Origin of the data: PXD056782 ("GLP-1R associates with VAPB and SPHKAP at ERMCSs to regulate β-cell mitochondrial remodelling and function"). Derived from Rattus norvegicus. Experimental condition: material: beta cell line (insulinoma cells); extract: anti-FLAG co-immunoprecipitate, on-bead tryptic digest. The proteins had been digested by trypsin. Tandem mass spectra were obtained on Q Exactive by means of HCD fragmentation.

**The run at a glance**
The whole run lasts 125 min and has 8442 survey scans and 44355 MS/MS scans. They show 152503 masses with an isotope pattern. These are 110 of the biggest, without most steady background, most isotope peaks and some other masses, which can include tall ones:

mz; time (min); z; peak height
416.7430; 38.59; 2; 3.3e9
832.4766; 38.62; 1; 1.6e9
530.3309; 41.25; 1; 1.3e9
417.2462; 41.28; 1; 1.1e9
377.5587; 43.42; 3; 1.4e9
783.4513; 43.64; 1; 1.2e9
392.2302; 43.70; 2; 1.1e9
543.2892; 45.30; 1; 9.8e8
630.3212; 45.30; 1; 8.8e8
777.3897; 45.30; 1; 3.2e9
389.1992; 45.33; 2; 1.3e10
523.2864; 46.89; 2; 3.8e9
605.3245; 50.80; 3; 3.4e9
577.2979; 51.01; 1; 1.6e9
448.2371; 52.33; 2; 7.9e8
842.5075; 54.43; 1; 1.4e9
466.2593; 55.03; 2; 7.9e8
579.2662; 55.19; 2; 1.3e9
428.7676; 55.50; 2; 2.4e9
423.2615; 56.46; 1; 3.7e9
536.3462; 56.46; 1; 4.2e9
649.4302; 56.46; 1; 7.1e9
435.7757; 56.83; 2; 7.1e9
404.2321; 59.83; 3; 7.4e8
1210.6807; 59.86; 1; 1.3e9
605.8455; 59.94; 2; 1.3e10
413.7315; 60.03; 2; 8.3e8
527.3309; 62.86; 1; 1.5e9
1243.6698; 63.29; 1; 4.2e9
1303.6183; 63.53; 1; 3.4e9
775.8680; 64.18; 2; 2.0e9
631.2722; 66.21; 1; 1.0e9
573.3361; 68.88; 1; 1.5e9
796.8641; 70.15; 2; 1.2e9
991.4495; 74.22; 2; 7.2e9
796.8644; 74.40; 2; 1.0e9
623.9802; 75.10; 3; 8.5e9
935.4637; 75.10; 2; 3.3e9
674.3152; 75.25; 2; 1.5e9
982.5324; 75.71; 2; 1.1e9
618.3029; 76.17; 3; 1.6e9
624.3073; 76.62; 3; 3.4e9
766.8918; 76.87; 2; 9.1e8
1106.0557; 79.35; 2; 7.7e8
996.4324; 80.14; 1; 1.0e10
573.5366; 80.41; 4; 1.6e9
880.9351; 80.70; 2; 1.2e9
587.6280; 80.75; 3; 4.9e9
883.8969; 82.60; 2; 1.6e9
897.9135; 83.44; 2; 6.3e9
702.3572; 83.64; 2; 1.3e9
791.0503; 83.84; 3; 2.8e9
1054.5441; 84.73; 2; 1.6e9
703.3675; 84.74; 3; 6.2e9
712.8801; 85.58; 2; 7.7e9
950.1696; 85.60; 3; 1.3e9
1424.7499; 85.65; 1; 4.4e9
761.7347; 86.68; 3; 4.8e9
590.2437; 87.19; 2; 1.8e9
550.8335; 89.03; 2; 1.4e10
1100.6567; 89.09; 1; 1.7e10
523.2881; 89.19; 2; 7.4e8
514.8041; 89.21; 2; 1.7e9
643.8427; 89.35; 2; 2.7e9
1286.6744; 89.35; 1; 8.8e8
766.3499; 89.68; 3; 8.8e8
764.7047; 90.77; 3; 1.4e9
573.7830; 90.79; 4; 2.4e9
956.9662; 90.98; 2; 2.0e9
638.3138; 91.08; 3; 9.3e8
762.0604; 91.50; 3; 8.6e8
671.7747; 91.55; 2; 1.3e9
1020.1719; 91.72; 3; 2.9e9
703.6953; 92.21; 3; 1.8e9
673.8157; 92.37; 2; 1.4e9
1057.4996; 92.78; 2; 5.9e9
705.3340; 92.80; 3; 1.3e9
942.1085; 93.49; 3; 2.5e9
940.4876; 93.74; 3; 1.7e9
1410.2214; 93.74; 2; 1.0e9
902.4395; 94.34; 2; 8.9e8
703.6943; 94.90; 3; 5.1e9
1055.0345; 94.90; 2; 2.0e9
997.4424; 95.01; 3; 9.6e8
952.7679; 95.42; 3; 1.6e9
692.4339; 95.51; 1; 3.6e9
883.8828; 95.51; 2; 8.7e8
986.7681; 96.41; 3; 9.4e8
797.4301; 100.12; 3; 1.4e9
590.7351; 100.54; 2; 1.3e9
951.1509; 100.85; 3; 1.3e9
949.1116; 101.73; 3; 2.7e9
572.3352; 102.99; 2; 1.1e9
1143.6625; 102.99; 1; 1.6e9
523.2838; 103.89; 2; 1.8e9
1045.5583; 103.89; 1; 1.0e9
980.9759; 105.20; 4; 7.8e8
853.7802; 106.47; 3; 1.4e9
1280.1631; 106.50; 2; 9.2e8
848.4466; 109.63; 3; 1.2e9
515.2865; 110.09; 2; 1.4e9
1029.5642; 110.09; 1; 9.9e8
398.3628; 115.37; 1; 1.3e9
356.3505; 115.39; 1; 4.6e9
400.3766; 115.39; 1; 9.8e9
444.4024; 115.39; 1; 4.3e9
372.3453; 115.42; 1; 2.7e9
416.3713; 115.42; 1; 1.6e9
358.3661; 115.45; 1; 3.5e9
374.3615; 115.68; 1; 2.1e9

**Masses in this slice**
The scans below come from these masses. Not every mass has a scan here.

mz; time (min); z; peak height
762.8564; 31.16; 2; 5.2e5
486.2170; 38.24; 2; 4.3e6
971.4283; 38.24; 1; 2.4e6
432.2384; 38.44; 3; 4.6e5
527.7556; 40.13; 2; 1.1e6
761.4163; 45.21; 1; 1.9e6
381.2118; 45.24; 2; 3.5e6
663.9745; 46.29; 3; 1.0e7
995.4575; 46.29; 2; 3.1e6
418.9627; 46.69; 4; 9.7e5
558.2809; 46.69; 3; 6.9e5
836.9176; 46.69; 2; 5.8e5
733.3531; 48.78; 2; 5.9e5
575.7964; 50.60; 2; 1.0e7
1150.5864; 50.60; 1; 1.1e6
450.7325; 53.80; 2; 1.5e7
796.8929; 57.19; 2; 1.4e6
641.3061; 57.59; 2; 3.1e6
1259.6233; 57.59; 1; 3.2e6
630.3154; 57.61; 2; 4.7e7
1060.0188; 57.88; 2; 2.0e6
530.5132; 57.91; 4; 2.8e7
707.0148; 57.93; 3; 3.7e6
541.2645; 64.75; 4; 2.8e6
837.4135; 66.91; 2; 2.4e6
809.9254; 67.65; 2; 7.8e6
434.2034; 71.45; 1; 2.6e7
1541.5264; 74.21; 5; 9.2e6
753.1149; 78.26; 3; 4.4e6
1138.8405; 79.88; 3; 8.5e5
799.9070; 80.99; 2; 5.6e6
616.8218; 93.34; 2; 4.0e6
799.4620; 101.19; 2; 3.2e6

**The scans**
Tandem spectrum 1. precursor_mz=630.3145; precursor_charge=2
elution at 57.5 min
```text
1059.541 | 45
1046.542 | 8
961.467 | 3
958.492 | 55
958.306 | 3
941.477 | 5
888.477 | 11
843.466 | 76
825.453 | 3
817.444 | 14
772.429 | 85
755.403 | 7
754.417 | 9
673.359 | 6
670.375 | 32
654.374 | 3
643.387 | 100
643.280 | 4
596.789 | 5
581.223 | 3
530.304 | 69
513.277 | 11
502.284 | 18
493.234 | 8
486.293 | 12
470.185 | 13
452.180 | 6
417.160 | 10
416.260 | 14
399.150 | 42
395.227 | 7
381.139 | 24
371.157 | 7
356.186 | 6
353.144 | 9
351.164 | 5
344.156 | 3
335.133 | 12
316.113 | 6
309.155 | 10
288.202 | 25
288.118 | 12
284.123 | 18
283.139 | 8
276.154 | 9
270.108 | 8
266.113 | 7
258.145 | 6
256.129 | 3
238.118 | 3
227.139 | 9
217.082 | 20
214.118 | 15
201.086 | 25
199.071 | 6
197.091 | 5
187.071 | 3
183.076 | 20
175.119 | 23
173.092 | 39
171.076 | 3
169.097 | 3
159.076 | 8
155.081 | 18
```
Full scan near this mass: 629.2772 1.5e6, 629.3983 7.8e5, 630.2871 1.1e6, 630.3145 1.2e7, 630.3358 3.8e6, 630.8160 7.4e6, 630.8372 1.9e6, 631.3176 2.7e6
Interpreted peaks:
y1	175.12
y2	288.20
y3	416.26
y4	530.30
y5	643.39
y6	772.43
y7	843.47
y8	958.49
y9	1059.54
b2	201.09
b4	417.16
y4-17	513.28
y6-18	754.42
y6-17	755.40
y7-18	825.45
b2-18	183.08
b3-18	284.12
b4-18	399.15
b5-18	470.19
a2	173.09
int(DA-28)	159.08
int(DA)	187.07
int(TD-18)	199.07
int(TD)	217.08
int(ATD-18)	270.11
int(ATD)	288.12
int(DAE)	316.11
Candidate: EATDAELNQLR (99%)

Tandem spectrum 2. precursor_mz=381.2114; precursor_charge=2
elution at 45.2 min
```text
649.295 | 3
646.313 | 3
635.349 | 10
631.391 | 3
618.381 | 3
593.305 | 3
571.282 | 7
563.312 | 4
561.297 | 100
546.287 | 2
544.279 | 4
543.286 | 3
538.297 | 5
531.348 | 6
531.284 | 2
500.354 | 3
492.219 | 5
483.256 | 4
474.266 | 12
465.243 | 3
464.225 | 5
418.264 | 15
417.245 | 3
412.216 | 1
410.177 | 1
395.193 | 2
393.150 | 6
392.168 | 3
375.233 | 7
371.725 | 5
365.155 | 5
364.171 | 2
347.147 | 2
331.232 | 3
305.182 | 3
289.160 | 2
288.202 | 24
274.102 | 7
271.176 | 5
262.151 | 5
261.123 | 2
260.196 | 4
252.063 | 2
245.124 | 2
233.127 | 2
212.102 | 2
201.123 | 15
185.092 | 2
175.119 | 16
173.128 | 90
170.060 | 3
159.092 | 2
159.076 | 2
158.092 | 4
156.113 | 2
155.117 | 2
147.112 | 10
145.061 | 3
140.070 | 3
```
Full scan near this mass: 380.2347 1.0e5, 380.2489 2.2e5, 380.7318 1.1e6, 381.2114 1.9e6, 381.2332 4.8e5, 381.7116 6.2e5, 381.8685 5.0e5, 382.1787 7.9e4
Interpreted peaks:
y1	175.12
y2	288.20
y3	417.25
y4	474.27
y5	561.30
b2	201.12
y1-17	158.09
y2-17	271.18
y5-18	543.29
a2	173.13
int(SG)	145.06
int(SGE)	274.10
Candidate: SLSGELR (90%)

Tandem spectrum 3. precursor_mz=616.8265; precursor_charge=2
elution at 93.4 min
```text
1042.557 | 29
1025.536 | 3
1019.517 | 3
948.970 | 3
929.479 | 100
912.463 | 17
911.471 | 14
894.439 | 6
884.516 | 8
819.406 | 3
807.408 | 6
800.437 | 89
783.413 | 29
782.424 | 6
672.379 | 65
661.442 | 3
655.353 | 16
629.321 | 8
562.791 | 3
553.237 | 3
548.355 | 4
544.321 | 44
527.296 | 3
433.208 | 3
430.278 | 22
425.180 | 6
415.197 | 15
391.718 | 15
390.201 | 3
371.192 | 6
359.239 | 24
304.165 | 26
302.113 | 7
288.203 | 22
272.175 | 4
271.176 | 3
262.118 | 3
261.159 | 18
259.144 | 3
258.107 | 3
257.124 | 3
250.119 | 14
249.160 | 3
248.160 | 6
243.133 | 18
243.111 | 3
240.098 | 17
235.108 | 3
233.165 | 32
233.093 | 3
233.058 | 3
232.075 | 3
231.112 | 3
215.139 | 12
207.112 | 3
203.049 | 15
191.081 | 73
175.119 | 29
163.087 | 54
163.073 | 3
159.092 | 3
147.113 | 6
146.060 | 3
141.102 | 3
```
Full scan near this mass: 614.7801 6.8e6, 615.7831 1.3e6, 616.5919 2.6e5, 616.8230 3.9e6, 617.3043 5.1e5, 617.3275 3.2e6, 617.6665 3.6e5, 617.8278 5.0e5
Interpreted peaks:
y1	175.12
y2	288.20
y3	359.24
y4	430.28
y5	544.32
y6	672.38
y7	800.44
y8	929.48
y9	1042.56
b1	191.08
b2	304.17
b3	433.21
y2-17	271.18
y5-17	527.30
y6-17	655.35
y7-17	783.41
y8-18	911.47
y9-17	1025.54
b3-18	415.20
a1	163.09
int(LE-28)	215.14
int(EQ-18)	240.10
int(QN)	243.11
int(LE)	243.13
int(QQ)	257.12
int(EQ)	258.11
int(LEQ)	371.19
Candidate: [Carbamyl]-FLEQQNAALR (90%)

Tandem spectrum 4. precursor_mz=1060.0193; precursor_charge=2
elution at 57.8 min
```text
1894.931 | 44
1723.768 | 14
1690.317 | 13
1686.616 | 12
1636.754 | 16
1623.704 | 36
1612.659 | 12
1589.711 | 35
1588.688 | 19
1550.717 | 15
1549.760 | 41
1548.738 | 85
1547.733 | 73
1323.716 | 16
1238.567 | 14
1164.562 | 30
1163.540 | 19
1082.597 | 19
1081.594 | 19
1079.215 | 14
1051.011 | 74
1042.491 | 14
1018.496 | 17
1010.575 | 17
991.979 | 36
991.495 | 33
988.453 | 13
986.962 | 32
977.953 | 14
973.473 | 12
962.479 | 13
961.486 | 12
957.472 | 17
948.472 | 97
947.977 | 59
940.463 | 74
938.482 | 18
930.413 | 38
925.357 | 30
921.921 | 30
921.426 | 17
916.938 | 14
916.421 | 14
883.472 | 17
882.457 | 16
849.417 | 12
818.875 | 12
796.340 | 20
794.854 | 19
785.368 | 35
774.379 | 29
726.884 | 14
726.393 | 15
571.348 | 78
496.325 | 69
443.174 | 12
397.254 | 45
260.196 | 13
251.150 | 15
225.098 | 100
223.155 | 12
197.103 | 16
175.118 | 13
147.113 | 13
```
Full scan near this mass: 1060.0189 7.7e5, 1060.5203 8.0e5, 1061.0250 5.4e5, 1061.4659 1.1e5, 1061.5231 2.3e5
Interpreted peaks:
y1	147.11
y2	260.20
y3	397.25
y4	496.33
y8	882.46
y9	1010.58
y10	1081.59
y12	1323.72
y13^2	726.88
y17	1894.93
y17^2	947.98
y18^2	991.50
b2	225.10
b8	925.36
b15	1623.70
b17^2	930.41
b18^2	986.96
y14-18	1549.76
b17-18^2	921.43
b17-17^2	921.92
b18-18^2	977.95
a2	197.10
parent-18^2	1051.01
int(HI-28)	223.16
int(HI)	251.15
int(PTED)	443.17
y17^2+i	948.47
y10+i	1082.60
Candidate: HSPTEDEEIAKAEADVHIK (99%)

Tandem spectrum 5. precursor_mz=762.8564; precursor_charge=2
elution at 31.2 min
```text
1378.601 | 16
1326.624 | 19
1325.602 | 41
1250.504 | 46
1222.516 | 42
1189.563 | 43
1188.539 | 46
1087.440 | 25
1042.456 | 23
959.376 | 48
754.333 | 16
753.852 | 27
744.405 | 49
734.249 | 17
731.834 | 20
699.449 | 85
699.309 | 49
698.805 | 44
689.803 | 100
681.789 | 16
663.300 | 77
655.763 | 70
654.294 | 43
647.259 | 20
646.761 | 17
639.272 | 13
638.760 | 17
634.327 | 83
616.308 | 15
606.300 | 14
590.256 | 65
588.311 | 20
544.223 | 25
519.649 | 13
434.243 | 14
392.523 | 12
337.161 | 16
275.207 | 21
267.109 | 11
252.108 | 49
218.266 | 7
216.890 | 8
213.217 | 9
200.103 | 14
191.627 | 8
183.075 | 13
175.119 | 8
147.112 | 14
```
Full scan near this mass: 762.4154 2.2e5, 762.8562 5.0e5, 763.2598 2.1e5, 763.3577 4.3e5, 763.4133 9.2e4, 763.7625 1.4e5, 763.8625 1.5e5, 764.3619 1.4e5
Interpreted peaks:
y1	147.11
y2	275.21
y9	1188.54
y10	1325.60
y10^2	663.30
b2	200.10
b3	337.16
b8	959.38
b9	1087.44
b9^2	544.22
b10	1250.50
b11	1378.60
b11^2	689.80
y10-18^2	654.29
b2-17	183.08
parent-18^2	753.85
parent-17^2	754.33
Candidate: AQHEDQVEQYKK and a sodium ion in place of a proton (+21.982 Da), position not fixed by the fragments (90%)

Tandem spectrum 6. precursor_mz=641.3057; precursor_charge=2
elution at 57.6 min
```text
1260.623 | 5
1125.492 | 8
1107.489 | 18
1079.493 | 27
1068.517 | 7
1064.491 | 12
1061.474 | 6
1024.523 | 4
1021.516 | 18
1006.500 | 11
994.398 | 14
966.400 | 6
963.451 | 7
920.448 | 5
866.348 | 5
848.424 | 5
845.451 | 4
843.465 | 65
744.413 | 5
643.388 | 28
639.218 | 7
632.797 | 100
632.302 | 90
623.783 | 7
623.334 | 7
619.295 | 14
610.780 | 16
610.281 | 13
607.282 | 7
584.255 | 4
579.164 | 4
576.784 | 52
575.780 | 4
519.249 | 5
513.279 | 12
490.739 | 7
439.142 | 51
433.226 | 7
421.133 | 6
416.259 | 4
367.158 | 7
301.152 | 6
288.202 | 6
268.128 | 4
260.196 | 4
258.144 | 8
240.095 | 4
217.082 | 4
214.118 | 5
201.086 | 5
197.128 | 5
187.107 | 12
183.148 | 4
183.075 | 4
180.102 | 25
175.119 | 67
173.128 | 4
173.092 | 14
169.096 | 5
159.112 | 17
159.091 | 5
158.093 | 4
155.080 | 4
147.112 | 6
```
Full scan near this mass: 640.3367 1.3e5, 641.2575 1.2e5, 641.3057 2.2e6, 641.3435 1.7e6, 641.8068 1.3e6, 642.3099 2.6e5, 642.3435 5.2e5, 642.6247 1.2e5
Relative to scan 1, the neutral mass is about 21.98 Da heavier. The peaks in common include that scan's b2, y1, y2, y3, y5 and y7. Shifted by that mass: scan 1's b4 to 439.14.
Interpreted peaks:
y1	175.12
y2	288.20
y3	416.26
y5	643.39
y7	843.47
y8^2	490.74
y10^2	576.78
b2	201.09
b4	439.14
b6	639.22
b8	866.35
b9	994.40
b10	1107.49
y1-17	158.09
y4-17	513.28
y8-17	963.45
y9-17	1064.49
b2-18	183.08
b4-18	421.13
a2	173.09
a10	1079.49
parent-18^2	632.30
parent-17^2	632.80
Candidate: EATDAELNQLR with a sodium ion in place of a proton (+21.982 Da) (unlocalised) (90%)

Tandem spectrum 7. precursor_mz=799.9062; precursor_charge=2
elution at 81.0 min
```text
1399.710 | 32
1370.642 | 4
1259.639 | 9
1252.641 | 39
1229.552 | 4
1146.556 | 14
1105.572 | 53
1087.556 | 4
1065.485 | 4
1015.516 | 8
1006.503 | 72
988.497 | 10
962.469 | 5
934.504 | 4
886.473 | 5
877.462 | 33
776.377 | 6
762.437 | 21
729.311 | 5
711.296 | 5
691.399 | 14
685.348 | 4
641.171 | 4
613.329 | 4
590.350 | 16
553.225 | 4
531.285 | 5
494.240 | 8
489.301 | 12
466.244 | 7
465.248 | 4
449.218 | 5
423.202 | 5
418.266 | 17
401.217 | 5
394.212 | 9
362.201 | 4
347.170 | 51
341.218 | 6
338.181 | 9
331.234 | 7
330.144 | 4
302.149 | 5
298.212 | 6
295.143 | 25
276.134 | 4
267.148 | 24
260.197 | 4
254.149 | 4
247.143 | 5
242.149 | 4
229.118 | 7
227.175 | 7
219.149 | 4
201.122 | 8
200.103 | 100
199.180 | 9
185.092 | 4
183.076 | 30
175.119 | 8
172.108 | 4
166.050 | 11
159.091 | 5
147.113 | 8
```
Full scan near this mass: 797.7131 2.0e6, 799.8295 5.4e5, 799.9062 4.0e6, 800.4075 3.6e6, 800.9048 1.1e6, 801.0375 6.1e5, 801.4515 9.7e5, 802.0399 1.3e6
Interpreted peaks:
y1	147.11
y2	260.20
y3	331.23
y4	418.27
y5	489.30
y6	590.35
y7	691.40
y8	762.44
y9	877.46
y10	1006.50
y11	1105.57
y12	1252.64
y13	1399.71
b2	200.10
b3	347.17
b4	494.24
y10-18	988.50
y11-18	1087.56
b2-17	183.08
b3-17	330.14
a2	172.11
a4	466.24
int(VE-28)	201.12
int(FV-28)	219.15
int(VE)	229.12
int(FV)	247.14
int(FF-28)	267.15
int(QF)	276.13
int(FF)	295.14
int(FFV)	394.21
int(QFF)	423.20
Candidate: AQFFVEDATTASALK (99%)

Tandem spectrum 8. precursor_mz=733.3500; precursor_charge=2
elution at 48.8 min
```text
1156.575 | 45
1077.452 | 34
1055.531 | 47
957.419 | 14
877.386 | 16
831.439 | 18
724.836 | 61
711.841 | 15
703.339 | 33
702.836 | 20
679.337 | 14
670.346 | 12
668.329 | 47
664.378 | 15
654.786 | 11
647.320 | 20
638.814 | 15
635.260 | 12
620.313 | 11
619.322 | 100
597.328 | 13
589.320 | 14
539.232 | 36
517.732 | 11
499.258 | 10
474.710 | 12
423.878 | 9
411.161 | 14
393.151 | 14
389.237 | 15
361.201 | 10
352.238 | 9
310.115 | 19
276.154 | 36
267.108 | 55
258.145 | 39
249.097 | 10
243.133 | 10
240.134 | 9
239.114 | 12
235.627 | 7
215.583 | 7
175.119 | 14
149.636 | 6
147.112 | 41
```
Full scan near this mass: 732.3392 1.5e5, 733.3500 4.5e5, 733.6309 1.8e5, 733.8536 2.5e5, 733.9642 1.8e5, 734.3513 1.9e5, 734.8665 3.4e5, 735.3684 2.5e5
Interpreted peaks:
y1	147.11
y2	276.15
y3	389.24
y5	589.32
y7	831.44
y9	1055.53
y10	1156.58
y11^2	647.32
b2	310.12
b3	411.16
b5	635.26
b7	877.39
b8^2	474.71
b9	1077.45
b9^2	539.23
y2-18	258.15
y11-17^2	638.81
b3-18	393.15
parent-17^2	724.84
int(HT)	239.11
int(LE)	243.13
Candidate: [Carbamyl]-EHTSHLEAELEK (80%)

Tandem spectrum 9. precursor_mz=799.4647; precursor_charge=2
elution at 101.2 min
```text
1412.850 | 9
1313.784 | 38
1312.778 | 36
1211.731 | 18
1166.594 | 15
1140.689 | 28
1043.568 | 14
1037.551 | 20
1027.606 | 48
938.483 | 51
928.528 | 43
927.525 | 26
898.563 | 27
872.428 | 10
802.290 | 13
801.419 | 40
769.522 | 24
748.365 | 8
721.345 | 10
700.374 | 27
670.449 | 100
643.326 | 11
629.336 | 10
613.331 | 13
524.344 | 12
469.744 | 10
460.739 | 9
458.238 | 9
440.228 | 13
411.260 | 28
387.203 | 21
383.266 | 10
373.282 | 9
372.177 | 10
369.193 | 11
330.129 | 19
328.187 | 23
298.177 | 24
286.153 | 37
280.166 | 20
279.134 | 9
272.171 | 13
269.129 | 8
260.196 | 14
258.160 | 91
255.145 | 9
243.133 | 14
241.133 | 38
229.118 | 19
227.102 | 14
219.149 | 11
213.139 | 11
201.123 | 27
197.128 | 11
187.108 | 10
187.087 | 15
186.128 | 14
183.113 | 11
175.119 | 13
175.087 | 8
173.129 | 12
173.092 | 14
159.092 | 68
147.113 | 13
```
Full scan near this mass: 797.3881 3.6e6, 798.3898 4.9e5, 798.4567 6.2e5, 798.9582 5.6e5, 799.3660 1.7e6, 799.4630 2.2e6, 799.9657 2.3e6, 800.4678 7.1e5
Interpreted peaks:
y1	147.11
y2	260.20
y3	373.28
y6	670.45
y7	769.52
y8	898.56
y9	1027.61
y10	1140.69
y11	1211.73
y12	1312.78
b2	286.15
b3	387.20
b4	458.24
b6	700.37
b3-18	369.19
b4-18	440.23
a2	258.16
int(TA)	173.09
int(VT-28)	173.13
int(VT-18)	183.11
int(VP)	197.13
int(VT)	201.12
int(EV)	229.12
int(LE)	243.13
int(PSL-18)	280.17
int(PSL)	298.18
int(LEE)	372.18
int(PSLI)	411.26
int(PSLII)	524.34
Imm-W	159.09
y12+i	1313.78
Candidate: WVTALEEVPSLIIK (99%)

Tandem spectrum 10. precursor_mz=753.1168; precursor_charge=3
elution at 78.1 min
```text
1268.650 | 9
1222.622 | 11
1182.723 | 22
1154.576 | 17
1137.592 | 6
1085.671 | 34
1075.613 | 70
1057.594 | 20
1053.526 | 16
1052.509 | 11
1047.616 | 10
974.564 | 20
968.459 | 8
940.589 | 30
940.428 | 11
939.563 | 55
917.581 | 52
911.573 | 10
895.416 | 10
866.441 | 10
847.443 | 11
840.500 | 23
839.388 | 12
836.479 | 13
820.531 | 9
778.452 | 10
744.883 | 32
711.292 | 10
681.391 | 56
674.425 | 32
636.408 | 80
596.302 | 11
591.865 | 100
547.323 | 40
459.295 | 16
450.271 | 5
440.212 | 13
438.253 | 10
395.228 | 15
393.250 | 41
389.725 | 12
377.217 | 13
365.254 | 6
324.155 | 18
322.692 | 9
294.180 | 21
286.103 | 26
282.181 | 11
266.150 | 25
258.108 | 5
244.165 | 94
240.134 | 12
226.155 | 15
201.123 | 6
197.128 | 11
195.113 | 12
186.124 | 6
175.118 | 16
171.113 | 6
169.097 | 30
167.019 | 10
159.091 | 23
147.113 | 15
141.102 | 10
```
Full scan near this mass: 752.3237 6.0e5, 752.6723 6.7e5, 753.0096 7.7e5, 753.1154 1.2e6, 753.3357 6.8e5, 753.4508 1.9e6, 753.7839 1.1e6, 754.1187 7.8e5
Interpreted peaks:
y1	147.11
y2	244.17
y6	636.41
y8	820.53
y9	917.58
y9^2	459.30
y11	1085.67
y12	1182.72
y12^2	591.87
b7	681.39
b8	778.45
b8^2	389.73
b9^2	438.25
b10	974.56
b11	1075.61
y2-18	226.16
b11-18	1057.59
a11	1047.62
int(PA-28)	141.10
int(PA)	169.10
int(PP)	195.11
int(PV)	197.13
int(VT)	201.12
int(PAA)	240.13
int(APP)	266.15
int(PAL)	282.18
int(PPV)	294.18
int(PPVV)	393.25
int(PPVT)	395.23
int(PAPAL)	450.27
int(PPAPAL)	547.32
Candidate: LKAEPAAPPVTPPAPALPPVVPK (99%)

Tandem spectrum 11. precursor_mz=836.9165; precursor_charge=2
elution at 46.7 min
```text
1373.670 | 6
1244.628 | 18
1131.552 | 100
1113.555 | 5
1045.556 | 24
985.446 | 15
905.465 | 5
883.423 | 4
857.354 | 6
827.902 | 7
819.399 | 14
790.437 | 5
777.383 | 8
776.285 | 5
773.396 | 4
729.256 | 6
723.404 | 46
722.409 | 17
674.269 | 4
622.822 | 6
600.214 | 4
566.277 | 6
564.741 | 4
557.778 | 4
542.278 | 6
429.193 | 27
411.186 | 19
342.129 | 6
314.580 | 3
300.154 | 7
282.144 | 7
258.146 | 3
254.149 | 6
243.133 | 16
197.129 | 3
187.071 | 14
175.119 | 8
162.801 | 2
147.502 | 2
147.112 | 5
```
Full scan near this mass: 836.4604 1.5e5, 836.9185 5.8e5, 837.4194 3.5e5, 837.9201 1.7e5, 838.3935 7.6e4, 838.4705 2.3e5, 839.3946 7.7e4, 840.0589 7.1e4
Interpreted peaks:
y1	147.11
y6	790.44
y7	905.47
y9	1131.55
y9^2	566.28
y10	1244.63
y10^2	622.82
y11	1373.67
b2	187.07
b3	300.15
b4	429.19
b5	542.28
y6-17	773.40
y9-18	1113.56
b3-18	282.14
b4-18	411.19
parent-18^2	827.90
int(LE)	243.13
int(EK)	258.15
int(PED)	342.13
int(PEDEE)	600.21
int(PEDEEE)	729.26
Candidate: EGLELPEDEEEKKK (95%)

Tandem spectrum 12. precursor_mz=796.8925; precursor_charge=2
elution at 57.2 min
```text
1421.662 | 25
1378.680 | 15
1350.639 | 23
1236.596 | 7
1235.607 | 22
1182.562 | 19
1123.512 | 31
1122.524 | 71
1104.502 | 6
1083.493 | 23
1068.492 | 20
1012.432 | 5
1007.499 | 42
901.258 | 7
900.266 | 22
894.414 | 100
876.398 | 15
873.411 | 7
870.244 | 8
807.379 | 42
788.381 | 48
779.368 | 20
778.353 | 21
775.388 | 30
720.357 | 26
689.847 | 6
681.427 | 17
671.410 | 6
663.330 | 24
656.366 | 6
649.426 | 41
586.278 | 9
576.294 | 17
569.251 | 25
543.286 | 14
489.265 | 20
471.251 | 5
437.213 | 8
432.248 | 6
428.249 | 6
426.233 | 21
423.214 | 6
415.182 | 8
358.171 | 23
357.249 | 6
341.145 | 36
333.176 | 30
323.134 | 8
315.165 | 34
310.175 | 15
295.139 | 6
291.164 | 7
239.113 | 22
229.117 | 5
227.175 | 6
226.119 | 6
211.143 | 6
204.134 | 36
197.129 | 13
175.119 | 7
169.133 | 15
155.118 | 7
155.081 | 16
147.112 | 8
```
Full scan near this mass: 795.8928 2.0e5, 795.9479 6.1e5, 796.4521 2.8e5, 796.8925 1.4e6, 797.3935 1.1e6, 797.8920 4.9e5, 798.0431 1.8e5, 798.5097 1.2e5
Interpreted peaks:
y1	147.11
y2	204.13
y3	333.18
y4	432.25
y5	489.27
y6	576.29
y7	663.33
y8	720.36
y9	807.38
y10	894.41
y11	1007.50
y12	1122.52
y13	1235.61
y14	1350.64
y15	1421.66
b3	358.17
b4	471.25
b5	586.28
b8^2	437.21
b11	1104.50
y3-18	315.17
y10-18	876.40
b2-17	226.12
b3-17	341.15
b5-17	569.25
parent-17^2	788.38
int(DI)	229.12
int(ADID)	415.18
Candidate: [Carbamyl]-KADIDLSSGSSGVEGK (90%)

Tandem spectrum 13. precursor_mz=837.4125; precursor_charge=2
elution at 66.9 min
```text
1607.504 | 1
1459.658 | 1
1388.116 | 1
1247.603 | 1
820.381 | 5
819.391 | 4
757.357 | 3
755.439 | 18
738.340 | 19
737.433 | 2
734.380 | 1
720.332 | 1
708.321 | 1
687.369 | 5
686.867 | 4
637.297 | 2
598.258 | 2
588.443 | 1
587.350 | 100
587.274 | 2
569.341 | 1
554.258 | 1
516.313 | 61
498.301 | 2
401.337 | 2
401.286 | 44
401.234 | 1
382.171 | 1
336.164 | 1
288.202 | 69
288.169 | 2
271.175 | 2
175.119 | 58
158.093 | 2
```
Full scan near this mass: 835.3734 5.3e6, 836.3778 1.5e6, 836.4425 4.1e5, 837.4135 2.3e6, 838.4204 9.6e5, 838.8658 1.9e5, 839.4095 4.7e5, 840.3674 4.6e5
Interpreted peaks: none
Candidate: unassigned

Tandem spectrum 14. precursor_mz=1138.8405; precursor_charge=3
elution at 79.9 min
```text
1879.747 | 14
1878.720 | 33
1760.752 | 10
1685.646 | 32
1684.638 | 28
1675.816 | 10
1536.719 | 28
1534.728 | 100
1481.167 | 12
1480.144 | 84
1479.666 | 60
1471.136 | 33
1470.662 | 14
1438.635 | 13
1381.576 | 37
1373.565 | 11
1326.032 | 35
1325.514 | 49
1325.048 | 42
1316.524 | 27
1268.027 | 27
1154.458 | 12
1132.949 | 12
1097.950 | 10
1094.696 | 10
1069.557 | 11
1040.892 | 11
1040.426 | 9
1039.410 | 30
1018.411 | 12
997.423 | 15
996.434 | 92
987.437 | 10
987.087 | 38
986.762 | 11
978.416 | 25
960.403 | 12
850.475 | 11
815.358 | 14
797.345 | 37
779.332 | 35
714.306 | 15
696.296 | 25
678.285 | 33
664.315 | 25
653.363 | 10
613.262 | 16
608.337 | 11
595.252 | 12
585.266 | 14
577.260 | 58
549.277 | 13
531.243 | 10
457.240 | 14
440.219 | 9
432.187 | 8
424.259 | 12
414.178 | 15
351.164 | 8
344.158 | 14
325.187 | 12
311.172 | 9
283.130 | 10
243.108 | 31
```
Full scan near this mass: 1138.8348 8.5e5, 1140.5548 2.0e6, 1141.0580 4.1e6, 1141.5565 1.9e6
Interpreted peaks:
y4	549.28
y5	664.32
y6	779.33
y8	1039.41
y9	1154.46
y14	1684.64
y16	1878.72
y18^2	1040.89
y20^2	1132.95
y23^2	1268.03
y24^2	1325.05
y25^2	1381.58
y27^2	1479.67
b4	457.24
b6	653.36
y24-17^2	1316.52
y27-18^2	1470.66
y27-17^2	1471.14
b3-18	325.19
b4-17	440.22
int(NPV)	311.17
int(TQN)	344.16
int(NPVI)	424.26
y14+i	1685.65
Candidate: ITQNPVINGNVALSDGHSNAEEDMEDDTSWR (90%)

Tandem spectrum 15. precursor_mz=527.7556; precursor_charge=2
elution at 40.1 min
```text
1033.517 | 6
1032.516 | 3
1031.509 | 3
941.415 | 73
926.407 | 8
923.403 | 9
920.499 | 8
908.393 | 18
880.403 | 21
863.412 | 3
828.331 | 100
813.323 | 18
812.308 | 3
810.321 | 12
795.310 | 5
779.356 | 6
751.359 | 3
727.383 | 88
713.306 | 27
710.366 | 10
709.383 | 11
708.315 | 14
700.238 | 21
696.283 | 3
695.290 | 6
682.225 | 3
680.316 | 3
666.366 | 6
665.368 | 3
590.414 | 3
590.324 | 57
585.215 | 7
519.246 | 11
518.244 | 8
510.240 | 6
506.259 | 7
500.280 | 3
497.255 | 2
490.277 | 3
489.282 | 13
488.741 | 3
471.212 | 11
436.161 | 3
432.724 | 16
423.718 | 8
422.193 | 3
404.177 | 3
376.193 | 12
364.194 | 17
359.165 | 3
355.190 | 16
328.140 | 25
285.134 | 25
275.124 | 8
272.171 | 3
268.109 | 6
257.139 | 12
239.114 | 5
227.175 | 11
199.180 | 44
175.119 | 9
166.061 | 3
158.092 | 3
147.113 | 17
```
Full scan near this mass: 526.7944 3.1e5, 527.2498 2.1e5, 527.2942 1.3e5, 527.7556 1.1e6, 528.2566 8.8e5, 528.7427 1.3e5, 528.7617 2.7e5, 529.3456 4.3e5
Interpreted peaks:
y1	147.11
y6	713.31
y7	828.33
y8	941.42
y8^2	471.21
b2	227.18
b6	708.32
b7	779.36
b8	908.39
y6-18	695.29
y6-17	696.28
y7-18	810.32
y8-18	923.40
a2	199.18
a6	680.32
a7	751.36
a8	880.40
Candidate: ILDQSEAEK plus a sodium ion in place of a proton (+21.982 Da), site not determined (90%)

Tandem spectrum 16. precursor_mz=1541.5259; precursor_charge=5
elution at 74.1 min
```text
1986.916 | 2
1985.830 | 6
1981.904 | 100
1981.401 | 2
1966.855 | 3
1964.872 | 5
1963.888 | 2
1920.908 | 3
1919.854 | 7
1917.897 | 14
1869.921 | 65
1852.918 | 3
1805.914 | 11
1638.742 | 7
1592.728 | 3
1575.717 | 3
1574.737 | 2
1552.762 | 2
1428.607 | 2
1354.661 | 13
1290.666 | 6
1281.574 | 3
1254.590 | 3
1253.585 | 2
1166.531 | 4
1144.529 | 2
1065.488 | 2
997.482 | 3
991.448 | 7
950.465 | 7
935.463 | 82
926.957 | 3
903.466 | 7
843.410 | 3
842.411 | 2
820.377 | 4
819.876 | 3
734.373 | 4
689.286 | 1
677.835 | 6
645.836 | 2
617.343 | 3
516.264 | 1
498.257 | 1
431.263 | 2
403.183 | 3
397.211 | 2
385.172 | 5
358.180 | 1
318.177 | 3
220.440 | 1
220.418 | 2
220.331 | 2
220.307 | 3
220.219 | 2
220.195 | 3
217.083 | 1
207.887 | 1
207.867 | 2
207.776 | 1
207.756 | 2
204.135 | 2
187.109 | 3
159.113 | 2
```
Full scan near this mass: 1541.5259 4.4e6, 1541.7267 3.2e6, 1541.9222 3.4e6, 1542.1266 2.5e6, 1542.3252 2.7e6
Interpreted peaks: none
Candidate: unidentified

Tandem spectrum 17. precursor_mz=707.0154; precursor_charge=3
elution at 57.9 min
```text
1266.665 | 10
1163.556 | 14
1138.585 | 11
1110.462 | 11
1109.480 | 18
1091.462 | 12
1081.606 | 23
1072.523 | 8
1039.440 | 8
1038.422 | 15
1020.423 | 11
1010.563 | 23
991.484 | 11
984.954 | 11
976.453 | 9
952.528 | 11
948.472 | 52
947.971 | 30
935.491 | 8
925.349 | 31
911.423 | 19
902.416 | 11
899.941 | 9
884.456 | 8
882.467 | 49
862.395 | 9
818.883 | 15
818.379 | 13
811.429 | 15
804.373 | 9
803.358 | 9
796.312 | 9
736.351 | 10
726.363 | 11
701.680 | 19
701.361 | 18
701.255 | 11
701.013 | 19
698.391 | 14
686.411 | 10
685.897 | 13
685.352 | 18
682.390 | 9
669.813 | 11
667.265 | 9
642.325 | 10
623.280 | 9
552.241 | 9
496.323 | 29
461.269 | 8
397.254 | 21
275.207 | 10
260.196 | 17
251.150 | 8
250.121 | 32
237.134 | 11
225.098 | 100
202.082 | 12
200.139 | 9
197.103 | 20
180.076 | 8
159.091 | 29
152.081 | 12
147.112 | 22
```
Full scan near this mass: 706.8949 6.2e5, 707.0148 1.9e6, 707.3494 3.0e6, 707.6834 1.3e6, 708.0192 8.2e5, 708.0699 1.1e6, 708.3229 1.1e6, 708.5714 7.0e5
The same neutral mass as scan 4, in a different charge state and at about the same time. Recurring here: scan 4's y2, y3, y4, y8, y9, y10, y17^2 and y18^2.
Interpreted peaks:
y1	147.11
y2	260.20
y3	397.25
y4	496.32
y6	682.39
y7	811.43
y8	882.47
y9	1010.56
y10	1081.61
y17^2	947.97
y18^2	991.48
b2	225.10
b5	552.24
b6	667.27
b7	796.31
b8	925.35
b10	1109.48
b9-18	1020.42
b10-18	1091.46
b15-18^2	803.36
a2	197.10
parent-18^3	701.01
int(AK)	200.14
int(VH)	237.13
int(HI)	251.15
y17^2+i	948.47
Candidate: HSPTEDEEIAKAEADVHIK (99%)

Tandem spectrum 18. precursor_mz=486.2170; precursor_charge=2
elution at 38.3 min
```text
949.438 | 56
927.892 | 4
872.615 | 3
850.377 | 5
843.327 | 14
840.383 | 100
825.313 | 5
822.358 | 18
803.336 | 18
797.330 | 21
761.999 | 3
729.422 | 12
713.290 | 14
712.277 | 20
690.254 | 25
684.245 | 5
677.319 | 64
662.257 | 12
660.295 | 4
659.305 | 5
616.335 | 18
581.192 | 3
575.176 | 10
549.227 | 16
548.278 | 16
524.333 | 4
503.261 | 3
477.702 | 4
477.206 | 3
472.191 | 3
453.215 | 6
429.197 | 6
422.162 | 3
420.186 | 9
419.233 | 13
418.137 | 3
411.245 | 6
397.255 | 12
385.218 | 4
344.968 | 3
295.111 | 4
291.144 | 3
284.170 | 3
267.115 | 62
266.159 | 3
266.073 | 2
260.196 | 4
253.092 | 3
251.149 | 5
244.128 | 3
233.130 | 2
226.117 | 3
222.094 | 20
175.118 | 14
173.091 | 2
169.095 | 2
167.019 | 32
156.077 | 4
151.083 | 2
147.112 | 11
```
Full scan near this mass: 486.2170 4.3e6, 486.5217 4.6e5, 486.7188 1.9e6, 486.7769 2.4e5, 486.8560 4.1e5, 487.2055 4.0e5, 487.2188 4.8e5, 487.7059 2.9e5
Interpreted peaks:
y1	147.11
y2	260.20
y3	397.26
y4	548.28
y5	677.32
y6	840.38
b2	295.11
b4	575.18
b6	825.31
y5-18	659.31
y5-17	660.30
a2	267.12
parent-18^2	477.21
parent-17^2	477.70
int(HL)	251.15
int(YEE[Cation:Na]H)	581.19
Candidate: MYEEHLK plus a sodium ion in place of a proton (+21.982 Da), site not determined (90%)

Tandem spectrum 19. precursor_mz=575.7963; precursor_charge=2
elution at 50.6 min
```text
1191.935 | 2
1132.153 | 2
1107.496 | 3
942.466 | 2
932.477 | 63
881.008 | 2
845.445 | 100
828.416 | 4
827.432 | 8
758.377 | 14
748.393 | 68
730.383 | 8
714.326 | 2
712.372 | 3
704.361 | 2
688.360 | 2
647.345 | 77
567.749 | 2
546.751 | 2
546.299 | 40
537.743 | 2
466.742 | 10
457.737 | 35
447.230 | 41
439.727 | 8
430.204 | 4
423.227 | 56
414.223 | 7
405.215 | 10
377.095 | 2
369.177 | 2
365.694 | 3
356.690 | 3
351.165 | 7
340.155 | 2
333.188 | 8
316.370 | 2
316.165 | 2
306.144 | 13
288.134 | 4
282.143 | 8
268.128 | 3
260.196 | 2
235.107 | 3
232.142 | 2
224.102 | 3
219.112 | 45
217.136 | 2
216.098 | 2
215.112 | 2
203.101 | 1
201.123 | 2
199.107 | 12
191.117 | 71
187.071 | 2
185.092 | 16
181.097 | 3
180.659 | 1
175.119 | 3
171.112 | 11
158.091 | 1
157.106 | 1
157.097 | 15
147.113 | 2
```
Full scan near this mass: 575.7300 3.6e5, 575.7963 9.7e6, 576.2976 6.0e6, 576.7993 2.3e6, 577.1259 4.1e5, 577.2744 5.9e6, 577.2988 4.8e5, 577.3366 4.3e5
Interpreted peaks:
y1	175.12
y2	232.14
y3	333.19
y4	447.23
y5	546.30
y6	647.35
y7	748.39
y8	845.45
y8^2	423.23
y9	932.48
y9^2	466.74
b2	219.11
b3	306.14
b7	704.36
y1-18	157.11
y1-17	158.09
y2-17	215.11
y3-17	316.17
y4-17	430.20
y7-18	730.38
y7-18^2	365.69
y8-18	827.43
y8-17	828.42
y8-18^2	414.22
y9-18^2	457.74
b3-18	288.13
a2	191.12
int(SP-28)	157.10
int(PT-28)	171.11
int(PT-18)	181.10
int(SP)	185.09
int(PT)	199.11
int(TV)	201.12
int(TT)	203.10
int(NT)	216.10
int(FS)	235.11
Candidate: AFSPTTVNTGR (99%)

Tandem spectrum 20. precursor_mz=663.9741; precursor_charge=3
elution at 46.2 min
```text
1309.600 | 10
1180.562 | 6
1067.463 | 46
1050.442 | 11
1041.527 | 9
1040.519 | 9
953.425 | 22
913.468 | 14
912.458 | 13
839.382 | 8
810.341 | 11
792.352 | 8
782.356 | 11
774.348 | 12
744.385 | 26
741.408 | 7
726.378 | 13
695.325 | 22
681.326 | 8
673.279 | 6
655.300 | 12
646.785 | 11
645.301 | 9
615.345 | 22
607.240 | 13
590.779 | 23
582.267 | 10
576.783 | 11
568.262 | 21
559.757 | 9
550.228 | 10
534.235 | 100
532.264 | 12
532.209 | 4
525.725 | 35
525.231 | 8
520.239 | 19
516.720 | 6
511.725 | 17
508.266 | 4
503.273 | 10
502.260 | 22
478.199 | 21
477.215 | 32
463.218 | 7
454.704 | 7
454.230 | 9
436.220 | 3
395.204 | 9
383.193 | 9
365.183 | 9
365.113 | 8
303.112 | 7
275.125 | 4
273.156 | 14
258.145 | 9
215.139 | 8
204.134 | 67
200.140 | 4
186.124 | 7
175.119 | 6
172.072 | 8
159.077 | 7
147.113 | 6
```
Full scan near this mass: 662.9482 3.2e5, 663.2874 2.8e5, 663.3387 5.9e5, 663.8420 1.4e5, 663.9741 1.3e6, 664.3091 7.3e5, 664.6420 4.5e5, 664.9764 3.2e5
Interpreted peaks:
y1	147.11
y2	204.13
y7	681.33
b2	159.08
b3	258.15
b4	395.20
b5	532.26
b6	695.33
b7	782.36
b8	839.38
b9	953.43
b9^2	477.22
b10	1067.46
b10^2	534.24
b11	1180.56
b11^2	590.78
b12	1309.60
b12^2	655.30
y2-18	186.12
y6-18	550.23
y8-18	792.35
b10-17	1050.44
b10-18^2	525.23
b10-17^2	525.73
b11-17^2	582.27
b12-17^2	646.79
int(GN)	172.07
int(HH)	275.13
int(GTAC[Dioxidation])	365.11
Candidate: TGVHHYSGNNIELGTAC[Dioxidation]GK (85%)

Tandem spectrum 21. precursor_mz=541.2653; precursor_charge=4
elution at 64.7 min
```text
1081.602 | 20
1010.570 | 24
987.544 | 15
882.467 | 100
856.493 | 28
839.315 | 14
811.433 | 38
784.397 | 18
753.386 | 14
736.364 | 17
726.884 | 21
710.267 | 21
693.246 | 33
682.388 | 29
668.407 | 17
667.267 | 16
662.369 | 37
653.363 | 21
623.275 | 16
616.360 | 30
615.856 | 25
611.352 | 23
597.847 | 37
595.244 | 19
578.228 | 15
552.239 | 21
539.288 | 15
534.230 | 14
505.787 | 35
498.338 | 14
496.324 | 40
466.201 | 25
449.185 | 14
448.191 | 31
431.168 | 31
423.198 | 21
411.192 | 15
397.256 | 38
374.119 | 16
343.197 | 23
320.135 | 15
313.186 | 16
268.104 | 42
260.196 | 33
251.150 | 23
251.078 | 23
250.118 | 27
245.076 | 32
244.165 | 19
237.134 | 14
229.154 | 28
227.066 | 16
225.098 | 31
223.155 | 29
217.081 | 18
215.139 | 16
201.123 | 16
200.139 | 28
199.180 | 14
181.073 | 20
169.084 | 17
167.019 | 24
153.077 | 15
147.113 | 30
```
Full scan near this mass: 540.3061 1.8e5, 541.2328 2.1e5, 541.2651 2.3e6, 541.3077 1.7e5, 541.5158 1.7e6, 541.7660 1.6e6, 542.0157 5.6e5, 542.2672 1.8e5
Relative to scan 17, the neutral mass is about 43.01 Da heavier. Shared peaks include that scan's y2, y3, y4, y6, y7, y8, y9 and y10. Moved by the same mass: scan 17's b2 to 268.10, b5 to 595.24, b6 to 710.27, b7 to 839.32.
Interpreted peaks:
y1	147.11
y2	260.20
y3	397.26
y4	496.32
y5	611.35
y6	682.39
y7	811.43
y8	882.47
y9	1010.57
y9^2	505.79
y10	1081.60
y11^2	597.85
y12^2	662.37
y13^2	726.88
y14^2	784.40
b1	181.07
b2	268.10
b4	466.20
b5	595.24
b6	710.27
b7	839.32
y12-18^2	653.36
b4-18	448.19
a1	153.08
int(AK)	200.14
int(ED-28)	217.08
int(HI-28)	223.16
int(ED-18)	227.07
int(VH)	237.13
int(ED)	245.08
int(HI)	251.15
int(EDE)	374.12
int(ADVH)	423.20
Candidate: [Carbamyl]-HSPTEDEEIAKAEADVHIK (80%)

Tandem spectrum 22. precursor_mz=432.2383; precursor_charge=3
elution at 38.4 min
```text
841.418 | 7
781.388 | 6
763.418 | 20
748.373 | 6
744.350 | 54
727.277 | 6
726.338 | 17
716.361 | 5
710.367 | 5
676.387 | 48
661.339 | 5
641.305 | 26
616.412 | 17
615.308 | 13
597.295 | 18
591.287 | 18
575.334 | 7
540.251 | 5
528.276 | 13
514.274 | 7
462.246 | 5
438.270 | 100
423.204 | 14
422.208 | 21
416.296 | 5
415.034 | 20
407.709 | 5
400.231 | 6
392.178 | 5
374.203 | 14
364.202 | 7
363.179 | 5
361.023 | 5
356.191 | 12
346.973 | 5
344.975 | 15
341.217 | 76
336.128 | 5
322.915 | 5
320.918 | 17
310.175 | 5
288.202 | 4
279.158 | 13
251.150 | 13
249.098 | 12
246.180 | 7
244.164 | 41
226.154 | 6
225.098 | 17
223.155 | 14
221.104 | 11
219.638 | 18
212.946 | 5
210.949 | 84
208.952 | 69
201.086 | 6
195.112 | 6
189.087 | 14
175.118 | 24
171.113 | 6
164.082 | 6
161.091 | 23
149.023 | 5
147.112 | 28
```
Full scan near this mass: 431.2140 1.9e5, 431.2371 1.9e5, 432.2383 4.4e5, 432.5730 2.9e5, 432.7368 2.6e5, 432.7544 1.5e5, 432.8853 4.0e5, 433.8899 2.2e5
Interpreted peaks:
y1	147.11
y2	244.16
y3	341.22
y3^2	171.11
y4	438.27
y4^2	219.64
b4	374.20
b6	528.28
b7	615.31
b8	744.35
y2-18	226.15
b4-18	356.19
b7-18	597.30
b8-18	726.34
Candidate: KGTSPGSELPPPK (99%)

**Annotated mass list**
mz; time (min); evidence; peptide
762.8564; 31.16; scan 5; AQHEDQVEQYKK and a sodium ion in place of a proton (+21.982 Da), position not fixed by the fragments
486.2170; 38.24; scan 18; MYEEHLK and a sodium ion in place of a proton (+21.982 Da), position not fixed by the fragments
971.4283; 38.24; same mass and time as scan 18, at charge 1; MYEEHLK plus a sodium ion in place of a proton (+21.982 Da), site not determined
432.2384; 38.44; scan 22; KGTSPGSELPPPK
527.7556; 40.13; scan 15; ILDQSEAEK with a sodium ion in place of a proton (+21.982 Da) (unlocalised)
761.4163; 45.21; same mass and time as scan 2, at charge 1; SLSGELR
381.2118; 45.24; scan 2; SLSGELR
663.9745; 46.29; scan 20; TGVHHYSGNNIELGTAC[Dioxidation]GK
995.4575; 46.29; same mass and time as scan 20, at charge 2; TGVHHYSGNNIELGTAC[Dioxidation]GK
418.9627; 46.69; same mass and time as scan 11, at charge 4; EGLELPEDEEEKKK
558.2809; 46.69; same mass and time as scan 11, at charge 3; EGLELPEDEEEKKK
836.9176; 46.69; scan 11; EGLELPEDEEEKKK
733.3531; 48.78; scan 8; [Carbamyl]-EHTSHLEAELEK (uncertain)
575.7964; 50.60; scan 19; AFSPTTVNTGR
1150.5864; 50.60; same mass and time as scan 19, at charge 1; AFSPTTVNTGR
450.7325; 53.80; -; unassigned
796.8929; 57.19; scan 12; [Carbamyl]-KADIDLSSGSSGVEGK
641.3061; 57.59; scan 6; EATDAELNQLR, carrying a sodium ion in place of a proton (+21.982 Da) at an undetermined site
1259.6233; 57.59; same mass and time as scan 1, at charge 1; EATDAELNQLR
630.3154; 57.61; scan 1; EATDAELNQLR
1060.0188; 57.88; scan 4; HSPTEDEEIAKAEADVHIK
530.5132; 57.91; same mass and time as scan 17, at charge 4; HSPTEDEEIAKAEADVHIK
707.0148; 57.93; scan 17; HSPTEDEEIAKAEADVHIK
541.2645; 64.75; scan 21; [Carbamyl]-HSPTEDEEIAKAEADVHIK (uncertain)
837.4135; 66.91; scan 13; unassigned
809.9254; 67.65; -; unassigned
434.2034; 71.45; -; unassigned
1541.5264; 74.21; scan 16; unassigned
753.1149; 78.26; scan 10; LKAEPAAPPVTPPAPALPPVVPK
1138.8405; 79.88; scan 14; ITQNPVINGNVALSDGHSNAEEDMEDDTSWR
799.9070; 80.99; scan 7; AQFFVEDATTASALK
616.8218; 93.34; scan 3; [Carbamyl]-FLEQQNAALR
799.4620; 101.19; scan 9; WVTALEEVPSLIIK